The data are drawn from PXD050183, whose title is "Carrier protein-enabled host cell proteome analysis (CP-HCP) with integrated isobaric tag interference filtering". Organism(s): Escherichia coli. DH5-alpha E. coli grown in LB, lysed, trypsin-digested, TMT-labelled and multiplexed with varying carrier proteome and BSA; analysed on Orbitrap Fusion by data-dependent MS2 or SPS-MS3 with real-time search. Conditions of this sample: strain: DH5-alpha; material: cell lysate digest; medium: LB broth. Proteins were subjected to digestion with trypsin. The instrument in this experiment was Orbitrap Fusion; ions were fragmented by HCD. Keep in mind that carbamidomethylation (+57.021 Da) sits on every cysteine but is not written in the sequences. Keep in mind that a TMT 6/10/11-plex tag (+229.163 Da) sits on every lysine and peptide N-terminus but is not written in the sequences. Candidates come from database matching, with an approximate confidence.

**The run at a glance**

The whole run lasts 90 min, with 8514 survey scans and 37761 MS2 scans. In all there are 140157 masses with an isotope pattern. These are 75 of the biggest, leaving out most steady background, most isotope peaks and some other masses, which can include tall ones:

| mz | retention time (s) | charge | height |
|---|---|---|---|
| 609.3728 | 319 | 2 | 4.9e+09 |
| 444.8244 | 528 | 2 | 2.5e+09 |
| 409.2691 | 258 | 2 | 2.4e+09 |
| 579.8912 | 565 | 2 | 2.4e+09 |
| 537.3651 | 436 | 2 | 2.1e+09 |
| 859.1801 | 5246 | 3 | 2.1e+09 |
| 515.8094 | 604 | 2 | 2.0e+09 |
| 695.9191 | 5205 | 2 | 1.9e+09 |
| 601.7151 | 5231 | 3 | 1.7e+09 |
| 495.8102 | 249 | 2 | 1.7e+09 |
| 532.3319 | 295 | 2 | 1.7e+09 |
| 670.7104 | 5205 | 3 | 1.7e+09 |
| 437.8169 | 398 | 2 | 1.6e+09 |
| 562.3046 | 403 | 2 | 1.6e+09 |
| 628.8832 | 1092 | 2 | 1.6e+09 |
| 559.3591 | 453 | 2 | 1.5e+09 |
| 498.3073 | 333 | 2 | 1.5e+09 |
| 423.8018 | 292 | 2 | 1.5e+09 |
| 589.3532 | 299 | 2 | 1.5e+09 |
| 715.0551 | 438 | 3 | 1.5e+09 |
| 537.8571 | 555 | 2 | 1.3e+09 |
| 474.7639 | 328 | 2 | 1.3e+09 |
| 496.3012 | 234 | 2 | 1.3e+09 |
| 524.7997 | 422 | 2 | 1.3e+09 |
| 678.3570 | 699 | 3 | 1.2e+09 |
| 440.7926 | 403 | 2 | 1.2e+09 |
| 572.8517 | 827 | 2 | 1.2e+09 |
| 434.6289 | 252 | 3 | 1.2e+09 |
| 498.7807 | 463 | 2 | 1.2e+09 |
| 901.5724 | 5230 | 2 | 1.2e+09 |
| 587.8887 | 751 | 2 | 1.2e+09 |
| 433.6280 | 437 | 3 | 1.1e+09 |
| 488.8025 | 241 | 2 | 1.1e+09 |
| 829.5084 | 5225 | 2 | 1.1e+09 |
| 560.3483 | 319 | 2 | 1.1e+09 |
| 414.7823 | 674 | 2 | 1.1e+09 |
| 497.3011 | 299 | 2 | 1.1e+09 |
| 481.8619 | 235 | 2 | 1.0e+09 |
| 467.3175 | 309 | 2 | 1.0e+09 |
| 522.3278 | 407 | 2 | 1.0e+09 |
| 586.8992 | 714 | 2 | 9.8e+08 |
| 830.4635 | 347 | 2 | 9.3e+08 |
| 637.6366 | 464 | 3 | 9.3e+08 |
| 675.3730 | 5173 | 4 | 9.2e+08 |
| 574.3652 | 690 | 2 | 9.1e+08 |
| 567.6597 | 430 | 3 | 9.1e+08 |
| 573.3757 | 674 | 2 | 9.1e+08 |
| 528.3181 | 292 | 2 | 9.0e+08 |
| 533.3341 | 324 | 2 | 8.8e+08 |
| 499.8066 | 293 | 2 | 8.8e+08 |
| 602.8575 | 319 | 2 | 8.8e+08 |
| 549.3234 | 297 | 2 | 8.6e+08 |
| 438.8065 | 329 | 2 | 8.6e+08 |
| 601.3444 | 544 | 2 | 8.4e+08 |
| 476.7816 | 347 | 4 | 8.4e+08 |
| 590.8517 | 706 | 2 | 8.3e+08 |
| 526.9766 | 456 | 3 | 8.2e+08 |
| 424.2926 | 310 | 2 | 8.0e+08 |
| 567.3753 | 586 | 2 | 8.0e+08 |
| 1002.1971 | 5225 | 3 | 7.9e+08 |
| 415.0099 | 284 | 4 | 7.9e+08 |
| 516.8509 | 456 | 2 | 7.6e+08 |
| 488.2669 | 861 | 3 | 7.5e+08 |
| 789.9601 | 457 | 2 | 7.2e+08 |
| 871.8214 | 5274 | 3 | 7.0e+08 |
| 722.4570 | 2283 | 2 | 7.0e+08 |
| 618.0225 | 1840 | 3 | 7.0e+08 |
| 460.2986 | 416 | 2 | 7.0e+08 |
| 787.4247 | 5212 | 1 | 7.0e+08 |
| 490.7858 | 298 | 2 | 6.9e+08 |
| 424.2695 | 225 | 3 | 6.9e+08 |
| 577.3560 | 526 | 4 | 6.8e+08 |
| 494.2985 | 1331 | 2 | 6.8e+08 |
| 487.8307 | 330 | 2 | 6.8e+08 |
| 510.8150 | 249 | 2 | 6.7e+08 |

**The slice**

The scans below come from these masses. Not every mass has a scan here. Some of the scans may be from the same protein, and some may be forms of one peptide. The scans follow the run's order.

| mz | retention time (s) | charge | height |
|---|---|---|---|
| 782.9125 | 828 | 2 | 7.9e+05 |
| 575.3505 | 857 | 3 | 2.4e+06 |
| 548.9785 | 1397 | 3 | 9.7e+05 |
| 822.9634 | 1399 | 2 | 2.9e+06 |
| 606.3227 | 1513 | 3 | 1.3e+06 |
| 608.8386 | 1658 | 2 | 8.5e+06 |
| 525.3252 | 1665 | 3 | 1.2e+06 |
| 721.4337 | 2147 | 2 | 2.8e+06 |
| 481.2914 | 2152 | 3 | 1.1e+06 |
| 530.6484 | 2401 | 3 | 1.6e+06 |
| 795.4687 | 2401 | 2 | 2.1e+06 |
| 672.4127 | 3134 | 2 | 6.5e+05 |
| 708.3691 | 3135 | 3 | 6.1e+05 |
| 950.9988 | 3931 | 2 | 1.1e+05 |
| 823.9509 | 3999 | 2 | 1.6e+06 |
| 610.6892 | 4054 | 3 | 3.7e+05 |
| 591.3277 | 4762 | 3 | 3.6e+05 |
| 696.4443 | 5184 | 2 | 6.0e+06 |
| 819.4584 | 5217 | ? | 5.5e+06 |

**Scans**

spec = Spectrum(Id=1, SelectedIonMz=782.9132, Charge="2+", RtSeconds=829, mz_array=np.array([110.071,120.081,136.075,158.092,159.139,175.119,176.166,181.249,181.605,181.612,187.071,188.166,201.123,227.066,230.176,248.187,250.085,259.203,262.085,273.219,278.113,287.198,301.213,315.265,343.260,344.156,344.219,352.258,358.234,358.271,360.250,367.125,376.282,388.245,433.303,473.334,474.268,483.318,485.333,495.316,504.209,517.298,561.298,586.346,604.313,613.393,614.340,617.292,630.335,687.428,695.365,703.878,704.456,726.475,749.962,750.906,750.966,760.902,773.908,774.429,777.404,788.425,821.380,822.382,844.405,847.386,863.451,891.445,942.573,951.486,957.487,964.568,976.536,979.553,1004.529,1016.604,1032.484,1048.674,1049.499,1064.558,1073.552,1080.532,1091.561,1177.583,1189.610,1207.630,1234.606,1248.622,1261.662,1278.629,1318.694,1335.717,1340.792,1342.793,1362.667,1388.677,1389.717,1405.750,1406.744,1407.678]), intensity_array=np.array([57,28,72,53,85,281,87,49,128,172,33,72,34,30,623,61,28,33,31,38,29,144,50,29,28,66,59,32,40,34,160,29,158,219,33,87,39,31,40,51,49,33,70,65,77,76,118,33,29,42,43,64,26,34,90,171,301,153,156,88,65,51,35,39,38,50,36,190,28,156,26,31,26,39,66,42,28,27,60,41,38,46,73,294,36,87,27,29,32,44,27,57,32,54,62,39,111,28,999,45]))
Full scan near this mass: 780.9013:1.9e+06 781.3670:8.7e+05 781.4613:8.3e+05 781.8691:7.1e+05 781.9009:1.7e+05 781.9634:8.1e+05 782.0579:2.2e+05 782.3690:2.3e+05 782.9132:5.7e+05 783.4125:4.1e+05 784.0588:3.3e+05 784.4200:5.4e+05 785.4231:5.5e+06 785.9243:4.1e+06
Matched peaks: y1 at 175.119, y4 at 474.268, y5 at 561.298, y7 at 788.425, y8 at 951.486, y9 at 1080.532, y10 at 1177.583, y11 at 1278.629, b2 at 388.245, b4 at 614.340, b5 at 777.404, b6 at 891.445, b7 at 1004.529, b8 at 1091.561, b10 at 1261.662, y1-17 at 158.092, y3-17 at 344.156, b8-18 at 1073.552, a2 at 360.250, a6 at 863.451, a7 at 976.536, precursor-18^2+ at 773.908, int PEYN at 504.209, int PEYNI at 617.292, Y immonium at 136.075
Candidate: GTPEYNISLGER, probability 99%
From: Peptidoglycan-associated lipoprotein (pal, P0A913)

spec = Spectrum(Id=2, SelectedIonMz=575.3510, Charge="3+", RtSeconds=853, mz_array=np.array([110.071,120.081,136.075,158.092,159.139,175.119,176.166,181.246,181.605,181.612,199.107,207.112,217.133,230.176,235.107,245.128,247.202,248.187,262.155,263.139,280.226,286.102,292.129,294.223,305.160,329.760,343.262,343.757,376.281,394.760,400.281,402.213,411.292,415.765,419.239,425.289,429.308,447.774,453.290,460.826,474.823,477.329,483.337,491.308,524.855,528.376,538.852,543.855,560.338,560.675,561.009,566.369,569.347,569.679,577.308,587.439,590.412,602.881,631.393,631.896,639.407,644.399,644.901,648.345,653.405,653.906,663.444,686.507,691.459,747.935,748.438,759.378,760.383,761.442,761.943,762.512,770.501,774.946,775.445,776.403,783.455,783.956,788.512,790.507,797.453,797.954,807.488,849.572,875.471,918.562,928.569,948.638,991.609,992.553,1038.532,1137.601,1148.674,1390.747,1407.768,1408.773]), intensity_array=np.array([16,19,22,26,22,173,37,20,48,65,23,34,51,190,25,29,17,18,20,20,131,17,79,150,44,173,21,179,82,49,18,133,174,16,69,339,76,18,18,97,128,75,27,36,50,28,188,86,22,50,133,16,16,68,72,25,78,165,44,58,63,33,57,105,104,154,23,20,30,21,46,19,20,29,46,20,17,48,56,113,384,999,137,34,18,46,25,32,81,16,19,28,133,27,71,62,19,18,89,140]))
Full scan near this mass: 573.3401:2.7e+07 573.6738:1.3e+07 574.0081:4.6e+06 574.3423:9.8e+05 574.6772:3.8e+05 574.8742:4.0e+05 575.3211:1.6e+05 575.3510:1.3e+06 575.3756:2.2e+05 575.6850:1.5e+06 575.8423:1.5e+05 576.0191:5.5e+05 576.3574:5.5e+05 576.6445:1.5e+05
Matched peaks: y1 at 175.119, y3 at 419.239, y5 at 577.308, y6 at 648.345, y7 at 776.403, y8 at 875.471, y9 at 1038.532, y10 at 1137.601, b1 at 587.439, b1^2+ at 294.223, b2 at 686.507, b2^2+ at 343.757, b3 at 849.572, b3^2+ at 425.289, b4 at 948.638, b4^2+ at 474.823, b5^2+ at 538.852, b7^2+ at 602.881, b8^2+ at 653.405, y1-17 at 158.092, y2-17 at 305.160, y3-17 at 402.213, y7-17 at 759.378, b8-18^2+ at 644.399, b8-17^2+ at 644.901, precursor-18^3+ at 569.347, precursor-17^3+ at 569.679, F immonium at 120.081, Y immonium at 136.075, b8^2+ isotope at 653.906
Candidate: KVYVQAGTPFR, probability 99%
From: Multidrug resistance protein MdtF (mdtF, Q8X3J5)

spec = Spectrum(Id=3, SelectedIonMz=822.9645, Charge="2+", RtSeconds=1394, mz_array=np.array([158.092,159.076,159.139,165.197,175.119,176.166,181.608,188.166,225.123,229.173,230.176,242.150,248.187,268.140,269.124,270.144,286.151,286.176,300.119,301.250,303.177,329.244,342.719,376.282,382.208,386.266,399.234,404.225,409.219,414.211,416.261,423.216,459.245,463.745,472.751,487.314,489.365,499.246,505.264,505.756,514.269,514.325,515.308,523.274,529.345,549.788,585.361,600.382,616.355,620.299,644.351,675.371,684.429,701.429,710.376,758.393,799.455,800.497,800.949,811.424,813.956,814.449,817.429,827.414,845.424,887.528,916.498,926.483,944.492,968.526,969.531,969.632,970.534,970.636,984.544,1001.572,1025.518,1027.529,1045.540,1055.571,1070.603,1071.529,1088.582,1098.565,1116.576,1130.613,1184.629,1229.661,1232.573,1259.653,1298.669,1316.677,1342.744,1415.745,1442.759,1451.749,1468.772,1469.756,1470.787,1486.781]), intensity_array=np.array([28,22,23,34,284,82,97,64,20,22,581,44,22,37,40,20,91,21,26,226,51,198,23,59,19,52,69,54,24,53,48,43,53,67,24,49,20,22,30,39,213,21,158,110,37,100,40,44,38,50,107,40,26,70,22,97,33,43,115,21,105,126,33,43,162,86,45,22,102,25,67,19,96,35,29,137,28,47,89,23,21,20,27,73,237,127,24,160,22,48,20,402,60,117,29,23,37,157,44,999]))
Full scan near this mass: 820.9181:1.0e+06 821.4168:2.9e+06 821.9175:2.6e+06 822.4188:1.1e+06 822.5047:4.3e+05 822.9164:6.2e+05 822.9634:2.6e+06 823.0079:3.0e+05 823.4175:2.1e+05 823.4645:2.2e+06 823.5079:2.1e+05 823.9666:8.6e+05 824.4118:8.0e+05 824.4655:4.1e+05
Matched peaks: y1 at 175.119, y2 at 303.177, y3 at 416.261, y4 at 529.345, y5 at 600.382, y6 at 701.429, y7 at 800.497, y8 at 887.528, y9 at 1001.572, y10 at 1130.613, y11 at 1259.653, y12 at 1316.677, b1 at 329.244, b2 at 386.266, b3 at 515.308, b4 at 644.351, b5 at 758.393, b6 at 845.424, b7 at 944.492, b8 at 1045.540, b9 at 1116.576, b10 at 1229.661, b11 at 1342.744, b12 at 1470.787, y1-17 at 158.092, y2-17 at 286.151, y3-17 at 399.234, y9-17 at 984.544, y12-18 at 1298.669, b6-18 at 827.414, b7-18 at 926.483, b8-18 at 1027.529, b9-18 at 1098.565, a1 at 301.250, a3 at 487.314, a6 at 817.429, a7 at 916.498, a9 at 1088.582, precursor-18^2+ at 813.956, precursor-17^2+ at 814.449, int IQ at 242.150, int TAI at 286.176
Candidate: VGEENSVTAIIQR, probability 99%
From: Multidrug resistance protein MdtF (mdtF, Q8X3J5)

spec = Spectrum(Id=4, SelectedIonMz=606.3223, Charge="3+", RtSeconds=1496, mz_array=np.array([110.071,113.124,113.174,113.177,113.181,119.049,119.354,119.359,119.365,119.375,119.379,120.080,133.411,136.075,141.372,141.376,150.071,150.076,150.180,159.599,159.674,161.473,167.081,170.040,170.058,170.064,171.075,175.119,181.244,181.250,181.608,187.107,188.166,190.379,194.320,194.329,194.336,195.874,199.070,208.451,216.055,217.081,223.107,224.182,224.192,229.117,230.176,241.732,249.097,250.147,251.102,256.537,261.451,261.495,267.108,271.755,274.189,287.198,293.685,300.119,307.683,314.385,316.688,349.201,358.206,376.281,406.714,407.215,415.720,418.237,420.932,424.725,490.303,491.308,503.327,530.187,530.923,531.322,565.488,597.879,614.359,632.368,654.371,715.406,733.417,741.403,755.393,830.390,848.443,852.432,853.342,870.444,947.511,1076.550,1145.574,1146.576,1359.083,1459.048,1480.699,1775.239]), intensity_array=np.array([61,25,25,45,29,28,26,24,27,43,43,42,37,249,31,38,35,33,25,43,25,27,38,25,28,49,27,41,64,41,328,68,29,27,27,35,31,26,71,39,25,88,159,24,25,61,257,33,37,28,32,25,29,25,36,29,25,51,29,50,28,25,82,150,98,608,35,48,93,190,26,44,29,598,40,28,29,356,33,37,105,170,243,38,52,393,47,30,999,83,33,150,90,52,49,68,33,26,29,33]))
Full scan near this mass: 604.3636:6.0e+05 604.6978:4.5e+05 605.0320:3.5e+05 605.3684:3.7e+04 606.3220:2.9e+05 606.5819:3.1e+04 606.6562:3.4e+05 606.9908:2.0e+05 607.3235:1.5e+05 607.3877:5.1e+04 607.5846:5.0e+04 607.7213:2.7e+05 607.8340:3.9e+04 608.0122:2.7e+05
Matched peaks: y1 at 376.281, y2 at 491.308, y3 at 654.371, y4 at 741.403, y5 at 870.444, b1 at 287.198, b2 at 418.237, b3 at 531.322, b4 at 632.368, b5 at 733.417, b6 at 848.443, b7 at 947.511, b8 at 1076.550, y5-18 at 852.432, b4-18 at 614.359, b5-18 at 715.406, b9-18 at 1145.574, a3 at 503.327, Y immonium at 136.075, b9-18 isotope at 1146.576
Candidate: GMLTTDVESYDK, probability 99%
From: Low-affinity inorganic phosphate transporter PitA (pitA, P0AFJ9)

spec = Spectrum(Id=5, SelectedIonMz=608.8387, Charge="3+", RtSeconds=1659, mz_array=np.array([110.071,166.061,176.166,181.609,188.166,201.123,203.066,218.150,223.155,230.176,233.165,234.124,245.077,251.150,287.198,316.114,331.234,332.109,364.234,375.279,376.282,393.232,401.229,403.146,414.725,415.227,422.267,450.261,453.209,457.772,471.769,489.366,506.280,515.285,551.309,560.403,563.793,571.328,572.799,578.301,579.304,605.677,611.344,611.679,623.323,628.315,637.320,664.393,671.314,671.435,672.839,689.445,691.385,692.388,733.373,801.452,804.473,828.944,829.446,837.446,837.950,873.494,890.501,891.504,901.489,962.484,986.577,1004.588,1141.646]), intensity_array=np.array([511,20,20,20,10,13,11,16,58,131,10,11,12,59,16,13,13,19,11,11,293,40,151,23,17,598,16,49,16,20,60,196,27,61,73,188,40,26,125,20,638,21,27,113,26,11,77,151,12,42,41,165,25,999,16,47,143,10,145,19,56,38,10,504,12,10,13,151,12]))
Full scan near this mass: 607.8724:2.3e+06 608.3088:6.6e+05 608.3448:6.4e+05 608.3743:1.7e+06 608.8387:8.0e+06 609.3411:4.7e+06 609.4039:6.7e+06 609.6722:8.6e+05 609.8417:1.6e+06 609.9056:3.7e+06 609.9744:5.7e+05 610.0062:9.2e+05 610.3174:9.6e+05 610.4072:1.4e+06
Matched peaks: no ion series assigned
Candidate: none found

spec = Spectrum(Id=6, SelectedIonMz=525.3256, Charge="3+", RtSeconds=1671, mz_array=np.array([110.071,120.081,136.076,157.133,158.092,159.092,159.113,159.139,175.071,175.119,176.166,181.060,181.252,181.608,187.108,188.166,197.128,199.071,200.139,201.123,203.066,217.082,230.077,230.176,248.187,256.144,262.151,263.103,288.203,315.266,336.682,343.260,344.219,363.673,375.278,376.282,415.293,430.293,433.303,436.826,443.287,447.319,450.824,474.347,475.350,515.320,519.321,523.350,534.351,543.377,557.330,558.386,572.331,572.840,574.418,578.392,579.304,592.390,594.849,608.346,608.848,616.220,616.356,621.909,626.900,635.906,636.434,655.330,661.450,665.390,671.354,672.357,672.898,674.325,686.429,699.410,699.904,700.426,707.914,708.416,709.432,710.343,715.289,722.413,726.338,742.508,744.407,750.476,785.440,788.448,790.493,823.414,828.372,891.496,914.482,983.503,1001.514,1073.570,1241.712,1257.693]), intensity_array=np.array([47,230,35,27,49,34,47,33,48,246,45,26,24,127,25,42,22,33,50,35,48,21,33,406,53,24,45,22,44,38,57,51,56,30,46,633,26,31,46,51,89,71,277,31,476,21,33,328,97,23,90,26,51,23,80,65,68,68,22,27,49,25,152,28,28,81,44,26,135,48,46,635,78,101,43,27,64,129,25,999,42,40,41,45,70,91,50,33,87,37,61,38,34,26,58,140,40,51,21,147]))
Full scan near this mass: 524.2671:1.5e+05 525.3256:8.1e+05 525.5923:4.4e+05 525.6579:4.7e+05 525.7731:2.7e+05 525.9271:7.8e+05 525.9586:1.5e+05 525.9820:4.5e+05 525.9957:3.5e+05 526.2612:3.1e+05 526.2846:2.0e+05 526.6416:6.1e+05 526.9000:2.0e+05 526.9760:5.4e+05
Matched peaks: y1 at 175.119, y5 at 674.325, y7^2+ at 572.840, y8^2+ at 616.356, b1 at 343.260, b2 at 430.293, b3 at 543.377, b4^2+ at 450.824, b6^2+ at 592.390, b7^2+ at 635.906, b8^2+ at 700.426, y1-17 at 158.092, b7-18^2+ at 626.900, a1 at 315.266, precursor-18^3+ at 519.321, W immonium at 159.092
Candidate: ISLKPWSER, probability 99%
From: Multidrug resistance protein MdtF (mdtF, Q8X3J5)

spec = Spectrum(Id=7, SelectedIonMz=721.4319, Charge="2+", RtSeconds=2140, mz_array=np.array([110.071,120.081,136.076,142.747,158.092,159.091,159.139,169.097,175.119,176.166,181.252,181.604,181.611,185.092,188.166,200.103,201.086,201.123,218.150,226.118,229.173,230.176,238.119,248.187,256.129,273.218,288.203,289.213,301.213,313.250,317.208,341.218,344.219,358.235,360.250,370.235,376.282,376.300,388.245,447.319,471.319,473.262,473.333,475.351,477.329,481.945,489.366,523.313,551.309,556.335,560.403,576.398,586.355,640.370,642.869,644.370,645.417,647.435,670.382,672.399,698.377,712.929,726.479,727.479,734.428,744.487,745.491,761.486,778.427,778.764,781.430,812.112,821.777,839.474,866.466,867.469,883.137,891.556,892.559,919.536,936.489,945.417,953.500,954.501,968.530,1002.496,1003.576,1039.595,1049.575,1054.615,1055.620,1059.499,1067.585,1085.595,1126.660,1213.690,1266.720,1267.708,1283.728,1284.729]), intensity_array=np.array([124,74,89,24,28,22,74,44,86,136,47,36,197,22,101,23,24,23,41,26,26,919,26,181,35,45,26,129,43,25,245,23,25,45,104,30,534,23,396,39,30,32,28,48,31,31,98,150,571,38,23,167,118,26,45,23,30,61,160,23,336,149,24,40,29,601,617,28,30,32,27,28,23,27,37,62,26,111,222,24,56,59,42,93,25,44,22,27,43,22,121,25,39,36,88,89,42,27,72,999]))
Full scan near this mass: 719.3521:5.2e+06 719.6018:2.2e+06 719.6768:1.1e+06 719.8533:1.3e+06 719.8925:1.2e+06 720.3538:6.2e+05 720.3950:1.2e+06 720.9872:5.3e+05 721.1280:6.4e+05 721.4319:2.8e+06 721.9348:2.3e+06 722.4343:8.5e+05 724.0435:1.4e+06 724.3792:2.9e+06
Matched peaks: y1 at 376.282, y2 at 489.366, y3 at 576.398, y4 at 647.435, y5 at 744.487, y6 at 891.556, y7 at 1054.615, b1 at 317.208, b2 at 388.245, b3 at 551.309, b4 at 698.377, b6 at 866.466, b7 at 953.500, y5-18 at 726.479, b2-18 at 370.235, a1 at 289.213, a2 at 360.250, a3 at 523.313, a4 at 670.382, precursor-17^2+ at 712.929, F immonium at 120.081, Y immonium at 136.076
Candidate: SAYFPASLK, probability 99%
From: Multidrug resistance protein MdtF (mdtF, Q8X3J5)

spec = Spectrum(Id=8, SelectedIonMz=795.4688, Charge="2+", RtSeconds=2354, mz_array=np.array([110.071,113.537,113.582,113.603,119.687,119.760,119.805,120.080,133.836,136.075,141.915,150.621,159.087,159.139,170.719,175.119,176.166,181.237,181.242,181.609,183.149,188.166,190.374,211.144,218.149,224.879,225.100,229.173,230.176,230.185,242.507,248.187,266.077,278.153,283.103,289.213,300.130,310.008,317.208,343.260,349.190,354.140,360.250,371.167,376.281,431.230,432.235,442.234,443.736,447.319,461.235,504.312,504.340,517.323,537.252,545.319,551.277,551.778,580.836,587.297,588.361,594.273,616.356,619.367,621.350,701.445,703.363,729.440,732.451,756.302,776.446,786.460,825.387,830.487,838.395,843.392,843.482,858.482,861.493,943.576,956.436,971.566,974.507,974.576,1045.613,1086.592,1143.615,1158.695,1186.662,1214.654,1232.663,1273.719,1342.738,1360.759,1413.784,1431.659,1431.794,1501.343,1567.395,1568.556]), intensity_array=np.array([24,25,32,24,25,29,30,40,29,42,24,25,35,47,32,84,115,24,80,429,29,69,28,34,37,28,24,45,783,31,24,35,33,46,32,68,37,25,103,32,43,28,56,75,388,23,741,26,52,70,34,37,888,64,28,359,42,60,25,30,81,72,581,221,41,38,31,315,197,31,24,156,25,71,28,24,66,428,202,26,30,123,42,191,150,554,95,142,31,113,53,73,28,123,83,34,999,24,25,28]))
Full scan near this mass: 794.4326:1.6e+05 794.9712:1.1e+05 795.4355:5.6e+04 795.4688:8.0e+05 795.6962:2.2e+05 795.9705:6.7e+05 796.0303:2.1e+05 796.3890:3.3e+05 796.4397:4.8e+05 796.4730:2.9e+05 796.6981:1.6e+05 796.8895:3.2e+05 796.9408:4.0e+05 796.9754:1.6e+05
Matched peaks: y1 at 376.281, y2 at 447.319, y3 at 504.340, y4 at 619.367, y5 at 732.451, y6 at 861.493, y7 at 974.576, y8 at 1045.613, y9 at 1158.695, y10 at 1273.719, b1 at 317.208, b2 at 432.235, b3 at 545.319, b4 at 616.356, b5 at 729.440, b6 at 858.482, b7 at 971.566, b8 at 1086.592, b9 at 1143.615, b10 at 1214.654, y6-18 at 843.482, a1 at 289.213, a3 at 517.323, a4 at 588.361, a5 at 701.445, a6 at 830.487, a7 at 943.576, a10 at 1186.662, precursor-18^2+ at 786.460
Candidate: SDLALELDGAK, probability 99%
From: Bacterioferritin (bfr, P0ABD3)

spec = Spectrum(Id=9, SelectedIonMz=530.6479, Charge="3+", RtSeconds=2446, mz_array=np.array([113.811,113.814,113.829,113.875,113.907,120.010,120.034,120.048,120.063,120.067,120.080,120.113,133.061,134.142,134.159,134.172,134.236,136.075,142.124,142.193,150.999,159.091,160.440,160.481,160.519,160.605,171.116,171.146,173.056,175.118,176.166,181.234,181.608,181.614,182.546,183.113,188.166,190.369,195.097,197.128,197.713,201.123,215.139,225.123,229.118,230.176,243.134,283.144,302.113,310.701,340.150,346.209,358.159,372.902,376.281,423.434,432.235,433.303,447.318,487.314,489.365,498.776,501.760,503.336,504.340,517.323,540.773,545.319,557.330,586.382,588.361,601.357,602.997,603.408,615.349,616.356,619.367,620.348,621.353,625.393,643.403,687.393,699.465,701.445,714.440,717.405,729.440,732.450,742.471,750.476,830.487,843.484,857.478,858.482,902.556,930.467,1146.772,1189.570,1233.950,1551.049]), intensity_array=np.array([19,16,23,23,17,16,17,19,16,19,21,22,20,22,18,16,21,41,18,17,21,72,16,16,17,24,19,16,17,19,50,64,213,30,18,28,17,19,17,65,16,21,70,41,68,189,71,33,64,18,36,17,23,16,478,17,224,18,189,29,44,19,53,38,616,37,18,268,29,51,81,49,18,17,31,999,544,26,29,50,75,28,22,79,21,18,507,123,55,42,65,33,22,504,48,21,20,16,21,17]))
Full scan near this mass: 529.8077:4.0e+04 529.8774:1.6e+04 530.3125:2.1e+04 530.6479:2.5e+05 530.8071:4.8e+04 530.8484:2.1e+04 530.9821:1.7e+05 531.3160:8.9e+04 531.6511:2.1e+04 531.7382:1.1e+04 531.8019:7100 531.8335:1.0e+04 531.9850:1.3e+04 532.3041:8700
Same neutral mass as scan 8, at another charge, but 2 min later. The peaks in common include that scan's b4, b5, b6, y1, y2, y3, y4 and y5.
Matched peaks: y1 at 376.281, y2 at 447.318, y3 at 504.340, y4 at 619.367, y5 at 732.450, b2 at 432.235, b3 at 545.319, b4 at 616.356, b5 at 729.440, b6 at 858.482, y3-17 at 487.314, y4-18 at 601.357, y5-18 at 714.440, y6-18 at 843.484, a3 at 517.323, a4 at 588.361, a5 at 701.445, a6 at 830.487, int DG at 173.056
Candidate: SDLALELDGAK, probability 99%
From: Bacterioferritin (bfr, P0ABD3)

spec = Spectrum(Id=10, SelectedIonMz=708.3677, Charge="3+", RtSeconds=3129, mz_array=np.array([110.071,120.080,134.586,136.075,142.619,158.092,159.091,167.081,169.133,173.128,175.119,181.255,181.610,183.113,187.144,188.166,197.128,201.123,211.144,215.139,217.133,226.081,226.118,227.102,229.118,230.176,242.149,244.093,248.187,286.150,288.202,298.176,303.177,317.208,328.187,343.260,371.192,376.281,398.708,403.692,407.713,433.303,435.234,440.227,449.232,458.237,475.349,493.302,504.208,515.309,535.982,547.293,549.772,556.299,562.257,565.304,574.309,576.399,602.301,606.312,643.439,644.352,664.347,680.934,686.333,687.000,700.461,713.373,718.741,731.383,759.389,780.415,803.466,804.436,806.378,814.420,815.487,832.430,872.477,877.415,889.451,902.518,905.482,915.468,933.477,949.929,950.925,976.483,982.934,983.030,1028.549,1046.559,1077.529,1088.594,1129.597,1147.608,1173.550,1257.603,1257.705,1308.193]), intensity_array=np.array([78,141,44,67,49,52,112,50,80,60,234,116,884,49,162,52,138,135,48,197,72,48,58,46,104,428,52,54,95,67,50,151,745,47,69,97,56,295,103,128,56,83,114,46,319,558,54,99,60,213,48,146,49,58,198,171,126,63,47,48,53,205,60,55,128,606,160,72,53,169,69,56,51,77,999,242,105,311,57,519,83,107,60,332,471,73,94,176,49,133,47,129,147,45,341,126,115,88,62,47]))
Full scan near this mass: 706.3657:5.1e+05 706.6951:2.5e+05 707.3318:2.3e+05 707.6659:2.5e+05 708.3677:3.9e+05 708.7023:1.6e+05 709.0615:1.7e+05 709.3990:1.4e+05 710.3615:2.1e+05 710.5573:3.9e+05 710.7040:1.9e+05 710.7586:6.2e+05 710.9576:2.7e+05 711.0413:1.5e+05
Matched peaks: y1 at 175.119, y2 at 303.177, y5 at 562.257, y7 at 806.378, y7^2+ at 403.692, y8 at 877.415, y9 at 976.483, y10 at 1077.529, b1 at 343.260, b3 at 515.309, b4 at 644.352, b5 at 731.383, b6 at 832.430, b7 at 933.477, b8 at 1046.559, b9 at 1147.608, y1-17 at 158.092, y2-17 at 286.150, b5-18 at 713.373, b6-18 at 814.420, b7-18 at 915.468, b8-18 at 1028.549, b9-18 at 1129.597, a6 at 804.436, a7 at 905.482, int TV-28 at 173.128, int TV-18 at 183.113, int TI-28 at 187.144, int TI-18 at 197.128, int TV at 201.123, int TI at 215.139, int DQ at 244.093, int PFGSD at 504.208, F immonium at 120.080
Candidate: IGDESTTITVAPFGSDQR, probability 99%
From: Regulator of sigma E protease (rseP, P0AEH2)

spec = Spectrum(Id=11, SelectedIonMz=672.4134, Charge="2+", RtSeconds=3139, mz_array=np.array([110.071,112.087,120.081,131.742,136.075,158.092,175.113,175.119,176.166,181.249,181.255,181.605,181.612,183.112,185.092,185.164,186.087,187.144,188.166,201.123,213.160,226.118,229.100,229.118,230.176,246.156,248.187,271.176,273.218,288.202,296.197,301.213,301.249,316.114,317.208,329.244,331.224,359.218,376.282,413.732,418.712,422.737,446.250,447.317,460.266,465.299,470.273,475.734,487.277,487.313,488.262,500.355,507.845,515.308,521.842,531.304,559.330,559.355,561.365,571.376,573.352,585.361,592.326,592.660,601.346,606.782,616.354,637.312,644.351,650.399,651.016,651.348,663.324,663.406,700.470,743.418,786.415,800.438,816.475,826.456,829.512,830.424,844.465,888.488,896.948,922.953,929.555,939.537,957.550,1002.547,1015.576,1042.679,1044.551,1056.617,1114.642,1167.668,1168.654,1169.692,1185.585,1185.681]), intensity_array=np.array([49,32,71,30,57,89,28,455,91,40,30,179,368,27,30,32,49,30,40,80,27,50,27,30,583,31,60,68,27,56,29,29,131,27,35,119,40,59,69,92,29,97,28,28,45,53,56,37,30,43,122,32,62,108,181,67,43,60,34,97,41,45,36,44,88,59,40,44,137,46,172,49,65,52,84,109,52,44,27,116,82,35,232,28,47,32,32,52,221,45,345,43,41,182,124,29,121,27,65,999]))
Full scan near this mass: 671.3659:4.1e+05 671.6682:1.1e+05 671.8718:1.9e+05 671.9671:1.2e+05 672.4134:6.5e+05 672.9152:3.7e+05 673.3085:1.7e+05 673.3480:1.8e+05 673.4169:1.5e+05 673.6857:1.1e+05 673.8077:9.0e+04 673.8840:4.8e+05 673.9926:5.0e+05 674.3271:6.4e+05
Matched peaks: y1 at 175.119, y2 at 288.202, y4 at 500.355, y6 at 700.470, y7 at 829.512, y9 at 1015.576, b1 at 329.244, b3 at 515.308, b4 at 644.351, b5 at 743.418, b6 at 844.465, b7 at 957.550, b8 at 1056.617, b9 at 1169.692, y1-17 at 158.092, y2-17 at 271.176, b6-18 at 826.456, b7-18 at 939.537, a1 at 301.249, a3 at 487.313, a4 at 616.354, a7 at 929.555, precursor-18^2+ at 663.406, int GEE at 316.114, R-17 immonium at 112.087
Candidate: VGEEVTLVLR, probability 99%
From: Ribosome maturation factor RimP (rimP, P0A8B0)

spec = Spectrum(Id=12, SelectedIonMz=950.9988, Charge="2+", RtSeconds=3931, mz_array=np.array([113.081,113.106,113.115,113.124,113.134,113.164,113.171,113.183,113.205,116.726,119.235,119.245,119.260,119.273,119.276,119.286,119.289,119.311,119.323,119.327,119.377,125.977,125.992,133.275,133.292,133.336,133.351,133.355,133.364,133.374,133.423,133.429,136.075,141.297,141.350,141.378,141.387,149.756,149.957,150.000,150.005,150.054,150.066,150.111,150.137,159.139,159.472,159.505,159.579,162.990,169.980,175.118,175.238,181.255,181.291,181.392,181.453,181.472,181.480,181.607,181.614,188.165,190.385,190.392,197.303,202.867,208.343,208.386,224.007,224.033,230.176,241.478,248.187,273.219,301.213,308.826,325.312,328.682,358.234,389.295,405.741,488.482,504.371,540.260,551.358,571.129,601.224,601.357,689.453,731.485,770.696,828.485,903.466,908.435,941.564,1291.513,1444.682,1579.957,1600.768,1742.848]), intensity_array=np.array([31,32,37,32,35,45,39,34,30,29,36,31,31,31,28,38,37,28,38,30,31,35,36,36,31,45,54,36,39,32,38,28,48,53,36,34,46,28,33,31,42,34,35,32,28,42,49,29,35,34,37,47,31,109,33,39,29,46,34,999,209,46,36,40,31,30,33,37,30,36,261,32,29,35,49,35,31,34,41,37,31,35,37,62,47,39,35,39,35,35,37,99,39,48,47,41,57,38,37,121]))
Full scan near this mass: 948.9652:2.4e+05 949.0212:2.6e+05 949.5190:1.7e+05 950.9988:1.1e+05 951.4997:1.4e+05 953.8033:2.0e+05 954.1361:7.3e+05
Matched peaks: y1 at 175.118, y4 at 540.260, y13 at 1444.682, y15 at 1600.768, b1 at 301.213, b2 at 358.234, b5 at 601.357, b7 at 828.485, b8 at 941.564, Y immonium at 136.075
Candidate: AGVGSVQLFGSEYAMR, probability 70%; none of these, probability 30%
From: Multidrug resistance protein MdtF (mdtF, Q8X3J5), if the peptide is right

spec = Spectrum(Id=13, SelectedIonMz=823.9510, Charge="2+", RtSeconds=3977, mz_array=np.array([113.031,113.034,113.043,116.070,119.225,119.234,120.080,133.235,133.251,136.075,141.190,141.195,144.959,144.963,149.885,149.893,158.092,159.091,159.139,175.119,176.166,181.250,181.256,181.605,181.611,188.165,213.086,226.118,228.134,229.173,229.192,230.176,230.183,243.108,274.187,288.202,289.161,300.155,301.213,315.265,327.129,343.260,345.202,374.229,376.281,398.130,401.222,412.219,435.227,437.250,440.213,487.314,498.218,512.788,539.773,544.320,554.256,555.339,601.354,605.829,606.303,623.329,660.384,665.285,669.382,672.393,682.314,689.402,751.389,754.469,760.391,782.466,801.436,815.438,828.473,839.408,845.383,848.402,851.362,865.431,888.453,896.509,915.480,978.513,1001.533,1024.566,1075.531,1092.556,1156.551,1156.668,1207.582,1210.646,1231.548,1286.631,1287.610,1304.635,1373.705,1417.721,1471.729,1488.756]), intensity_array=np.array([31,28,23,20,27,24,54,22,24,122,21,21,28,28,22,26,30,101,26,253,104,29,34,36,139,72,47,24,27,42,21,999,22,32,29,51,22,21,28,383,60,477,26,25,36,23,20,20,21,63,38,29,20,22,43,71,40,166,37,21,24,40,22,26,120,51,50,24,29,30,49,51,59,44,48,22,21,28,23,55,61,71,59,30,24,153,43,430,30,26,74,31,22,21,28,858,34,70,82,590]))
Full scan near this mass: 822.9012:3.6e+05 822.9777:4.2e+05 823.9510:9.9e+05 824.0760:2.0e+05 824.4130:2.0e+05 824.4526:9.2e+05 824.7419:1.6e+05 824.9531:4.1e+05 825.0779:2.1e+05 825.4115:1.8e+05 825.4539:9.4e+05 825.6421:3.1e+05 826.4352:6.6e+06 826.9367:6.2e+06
Matched peaks: y1 at 175.119, y2 at 274.187, y3 at 437.250, y4 at 623.329, y5 at 751.389, y6 at 865.431, y7 at 978.513, y8 at 1092.556, y9 at 1207.582, y10 at 1304.635, b3 at 555.339, b4 at 669.382, b5 at 782.466, b6 at 896.509, b7 at 1024.566, b8 at 1210.646, b9 at 1373.705, y1-17 at 158.092, y4-17 at 606.303, y6-17 at 848.402, y8-17 at 1075.531, y10-18 at 1286.631, y10-17 at 1287.610, a5 at 754.469, precursor-17^2+ at 815.438, int PD at 213.086, int NI at 228.134, int NQ at 243.108, int PDN at 327.129, int PDNI at 440.213, int PDNIN at 554.256, int PDNINQ at 682.314, Y immonium at 136.075, W immonium at 159.091
Candidate: LPDNINQWYVR, probability 99%
From: Multidrug resistance protein MdtF (mdtF, Q8X3J5)

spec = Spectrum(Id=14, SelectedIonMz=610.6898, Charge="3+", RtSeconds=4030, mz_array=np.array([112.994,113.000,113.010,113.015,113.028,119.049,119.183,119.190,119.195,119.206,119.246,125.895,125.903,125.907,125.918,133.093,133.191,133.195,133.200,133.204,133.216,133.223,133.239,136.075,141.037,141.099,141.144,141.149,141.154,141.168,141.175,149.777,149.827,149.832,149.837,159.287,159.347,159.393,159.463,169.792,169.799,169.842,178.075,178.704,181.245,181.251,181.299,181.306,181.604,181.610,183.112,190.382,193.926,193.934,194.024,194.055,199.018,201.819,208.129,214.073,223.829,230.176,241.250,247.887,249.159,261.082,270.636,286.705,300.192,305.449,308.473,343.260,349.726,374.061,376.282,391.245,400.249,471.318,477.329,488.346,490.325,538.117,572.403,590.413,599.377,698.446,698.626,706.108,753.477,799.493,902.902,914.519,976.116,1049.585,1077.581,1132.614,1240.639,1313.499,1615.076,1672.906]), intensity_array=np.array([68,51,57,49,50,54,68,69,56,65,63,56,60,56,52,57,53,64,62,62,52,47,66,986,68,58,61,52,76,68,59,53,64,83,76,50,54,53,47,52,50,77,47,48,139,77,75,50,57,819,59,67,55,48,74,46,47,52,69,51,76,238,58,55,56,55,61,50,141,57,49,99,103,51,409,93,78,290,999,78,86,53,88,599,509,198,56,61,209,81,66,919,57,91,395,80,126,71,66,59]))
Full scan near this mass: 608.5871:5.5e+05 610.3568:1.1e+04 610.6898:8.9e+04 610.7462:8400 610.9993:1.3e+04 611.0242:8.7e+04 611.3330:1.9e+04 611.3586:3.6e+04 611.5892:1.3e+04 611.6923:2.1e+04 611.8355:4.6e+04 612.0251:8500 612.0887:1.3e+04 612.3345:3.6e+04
Matched peaks: y1 at 376.282, y2 at 477.329, y3 at 590.413, y4 at 753.477, y7 at 1132.614, b1 at 343.260, b2 at 471.318, b3 at 599.377, b4 at 698.446, b5 at 799.493, b6 at 914.519, b7 at 1077.581, b8 at 1240.639, y3-18 at 572.403, y3-18^2+ at 286.705, a7 at 1049.585, Y immonium at 136.075
Candidate: LQQVTDYYLTK, probability 99%
From: Multidrug resistance protein MdtF (mdtF, Q8X3J5)

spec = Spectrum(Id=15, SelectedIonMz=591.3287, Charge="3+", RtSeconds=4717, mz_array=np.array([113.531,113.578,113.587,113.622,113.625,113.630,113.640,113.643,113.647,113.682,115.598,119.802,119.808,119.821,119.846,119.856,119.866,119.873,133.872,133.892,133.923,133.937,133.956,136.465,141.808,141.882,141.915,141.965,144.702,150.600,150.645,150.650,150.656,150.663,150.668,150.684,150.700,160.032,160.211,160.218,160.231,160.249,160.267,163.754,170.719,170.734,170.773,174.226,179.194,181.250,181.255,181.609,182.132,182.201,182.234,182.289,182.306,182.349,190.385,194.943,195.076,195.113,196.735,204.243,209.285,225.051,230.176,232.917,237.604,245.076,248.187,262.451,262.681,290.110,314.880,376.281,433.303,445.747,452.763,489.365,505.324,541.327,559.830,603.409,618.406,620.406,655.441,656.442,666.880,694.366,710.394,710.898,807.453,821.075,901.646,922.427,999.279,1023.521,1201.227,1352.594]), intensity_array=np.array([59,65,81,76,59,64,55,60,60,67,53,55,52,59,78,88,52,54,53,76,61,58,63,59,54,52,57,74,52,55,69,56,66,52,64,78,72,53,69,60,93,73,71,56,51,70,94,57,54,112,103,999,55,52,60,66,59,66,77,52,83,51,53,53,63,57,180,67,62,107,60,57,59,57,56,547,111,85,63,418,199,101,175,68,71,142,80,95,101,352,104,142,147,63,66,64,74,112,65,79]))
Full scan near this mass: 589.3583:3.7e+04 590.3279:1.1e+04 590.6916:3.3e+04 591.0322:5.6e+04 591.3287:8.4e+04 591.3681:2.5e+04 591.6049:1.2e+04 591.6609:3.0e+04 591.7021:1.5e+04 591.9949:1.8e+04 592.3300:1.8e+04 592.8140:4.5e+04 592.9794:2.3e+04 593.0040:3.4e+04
Matched peaks: y1 at 376.281, y2 at 489.365, y3 at 620.406, b4 at 694.366, b5 at 807.453, b7 at 1023.521
Candidate: FSTELTDEMIK, probability 99%
From: Succinyl-diaminopimelate desuccinylase (dapE, Q8XBE0)

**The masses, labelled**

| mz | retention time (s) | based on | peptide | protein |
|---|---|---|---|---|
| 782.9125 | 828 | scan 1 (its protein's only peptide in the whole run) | GTPEYNISLGER | pal (rests on one peptide) |
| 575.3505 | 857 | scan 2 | KVYVQAGTPFR | mdtF |
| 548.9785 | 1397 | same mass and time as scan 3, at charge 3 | VGEENSVTAIIQR | mdtF |
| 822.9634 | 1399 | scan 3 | VGEENSVTAIIQR | mdtF |
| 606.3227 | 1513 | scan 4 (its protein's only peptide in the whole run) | GMLTTDVESYDK | pitA (rests on one peptide) |
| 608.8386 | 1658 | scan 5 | not assigned | - |
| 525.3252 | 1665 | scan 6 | ISLKPWSER | mdtF |
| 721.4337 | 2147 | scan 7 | SAYFPASLK | mdtF |
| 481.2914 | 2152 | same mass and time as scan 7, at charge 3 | SAYFPASLK | mdtF |
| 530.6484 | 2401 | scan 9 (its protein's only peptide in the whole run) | SDLALELDGAK | bfr (rests on one peptide) |
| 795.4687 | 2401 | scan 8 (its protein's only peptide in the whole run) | SDLALELDGAK | bfr (rests on one peptide) |
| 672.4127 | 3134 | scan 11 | VGEEVTLVLR | rimP |
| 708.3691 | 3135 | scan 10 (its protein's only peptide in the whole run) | IGDESTTITVAPFGSDQR | rseP (rests on one peptide) |
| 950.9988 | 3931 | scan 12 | AGVGSVQLFGSEYAMR (uncertain) | mdtF, if the peptide is right |
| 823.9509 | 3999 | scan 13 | LPDNINQWYVR | mdtF |
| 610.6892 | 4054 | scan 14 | LQQVTDYYLTK | mdtF |
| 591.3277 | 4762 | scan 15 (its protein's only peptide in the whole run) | FSTELTDEMIK | dapE (rests on one peptide) |
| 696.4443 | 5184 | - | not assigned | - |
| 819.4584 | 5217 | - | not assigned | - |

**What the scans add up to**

- Scans 2, 3, 6, 7, 13 and 14: 6 peptides of Multidrug resistance protein MdtF (mdtF, Q8X3J5). These scans cover residues 314-322, 589-599, 627-648, 768-778 and 780-790 of its 1037 residues. Scan 12 may belong here too.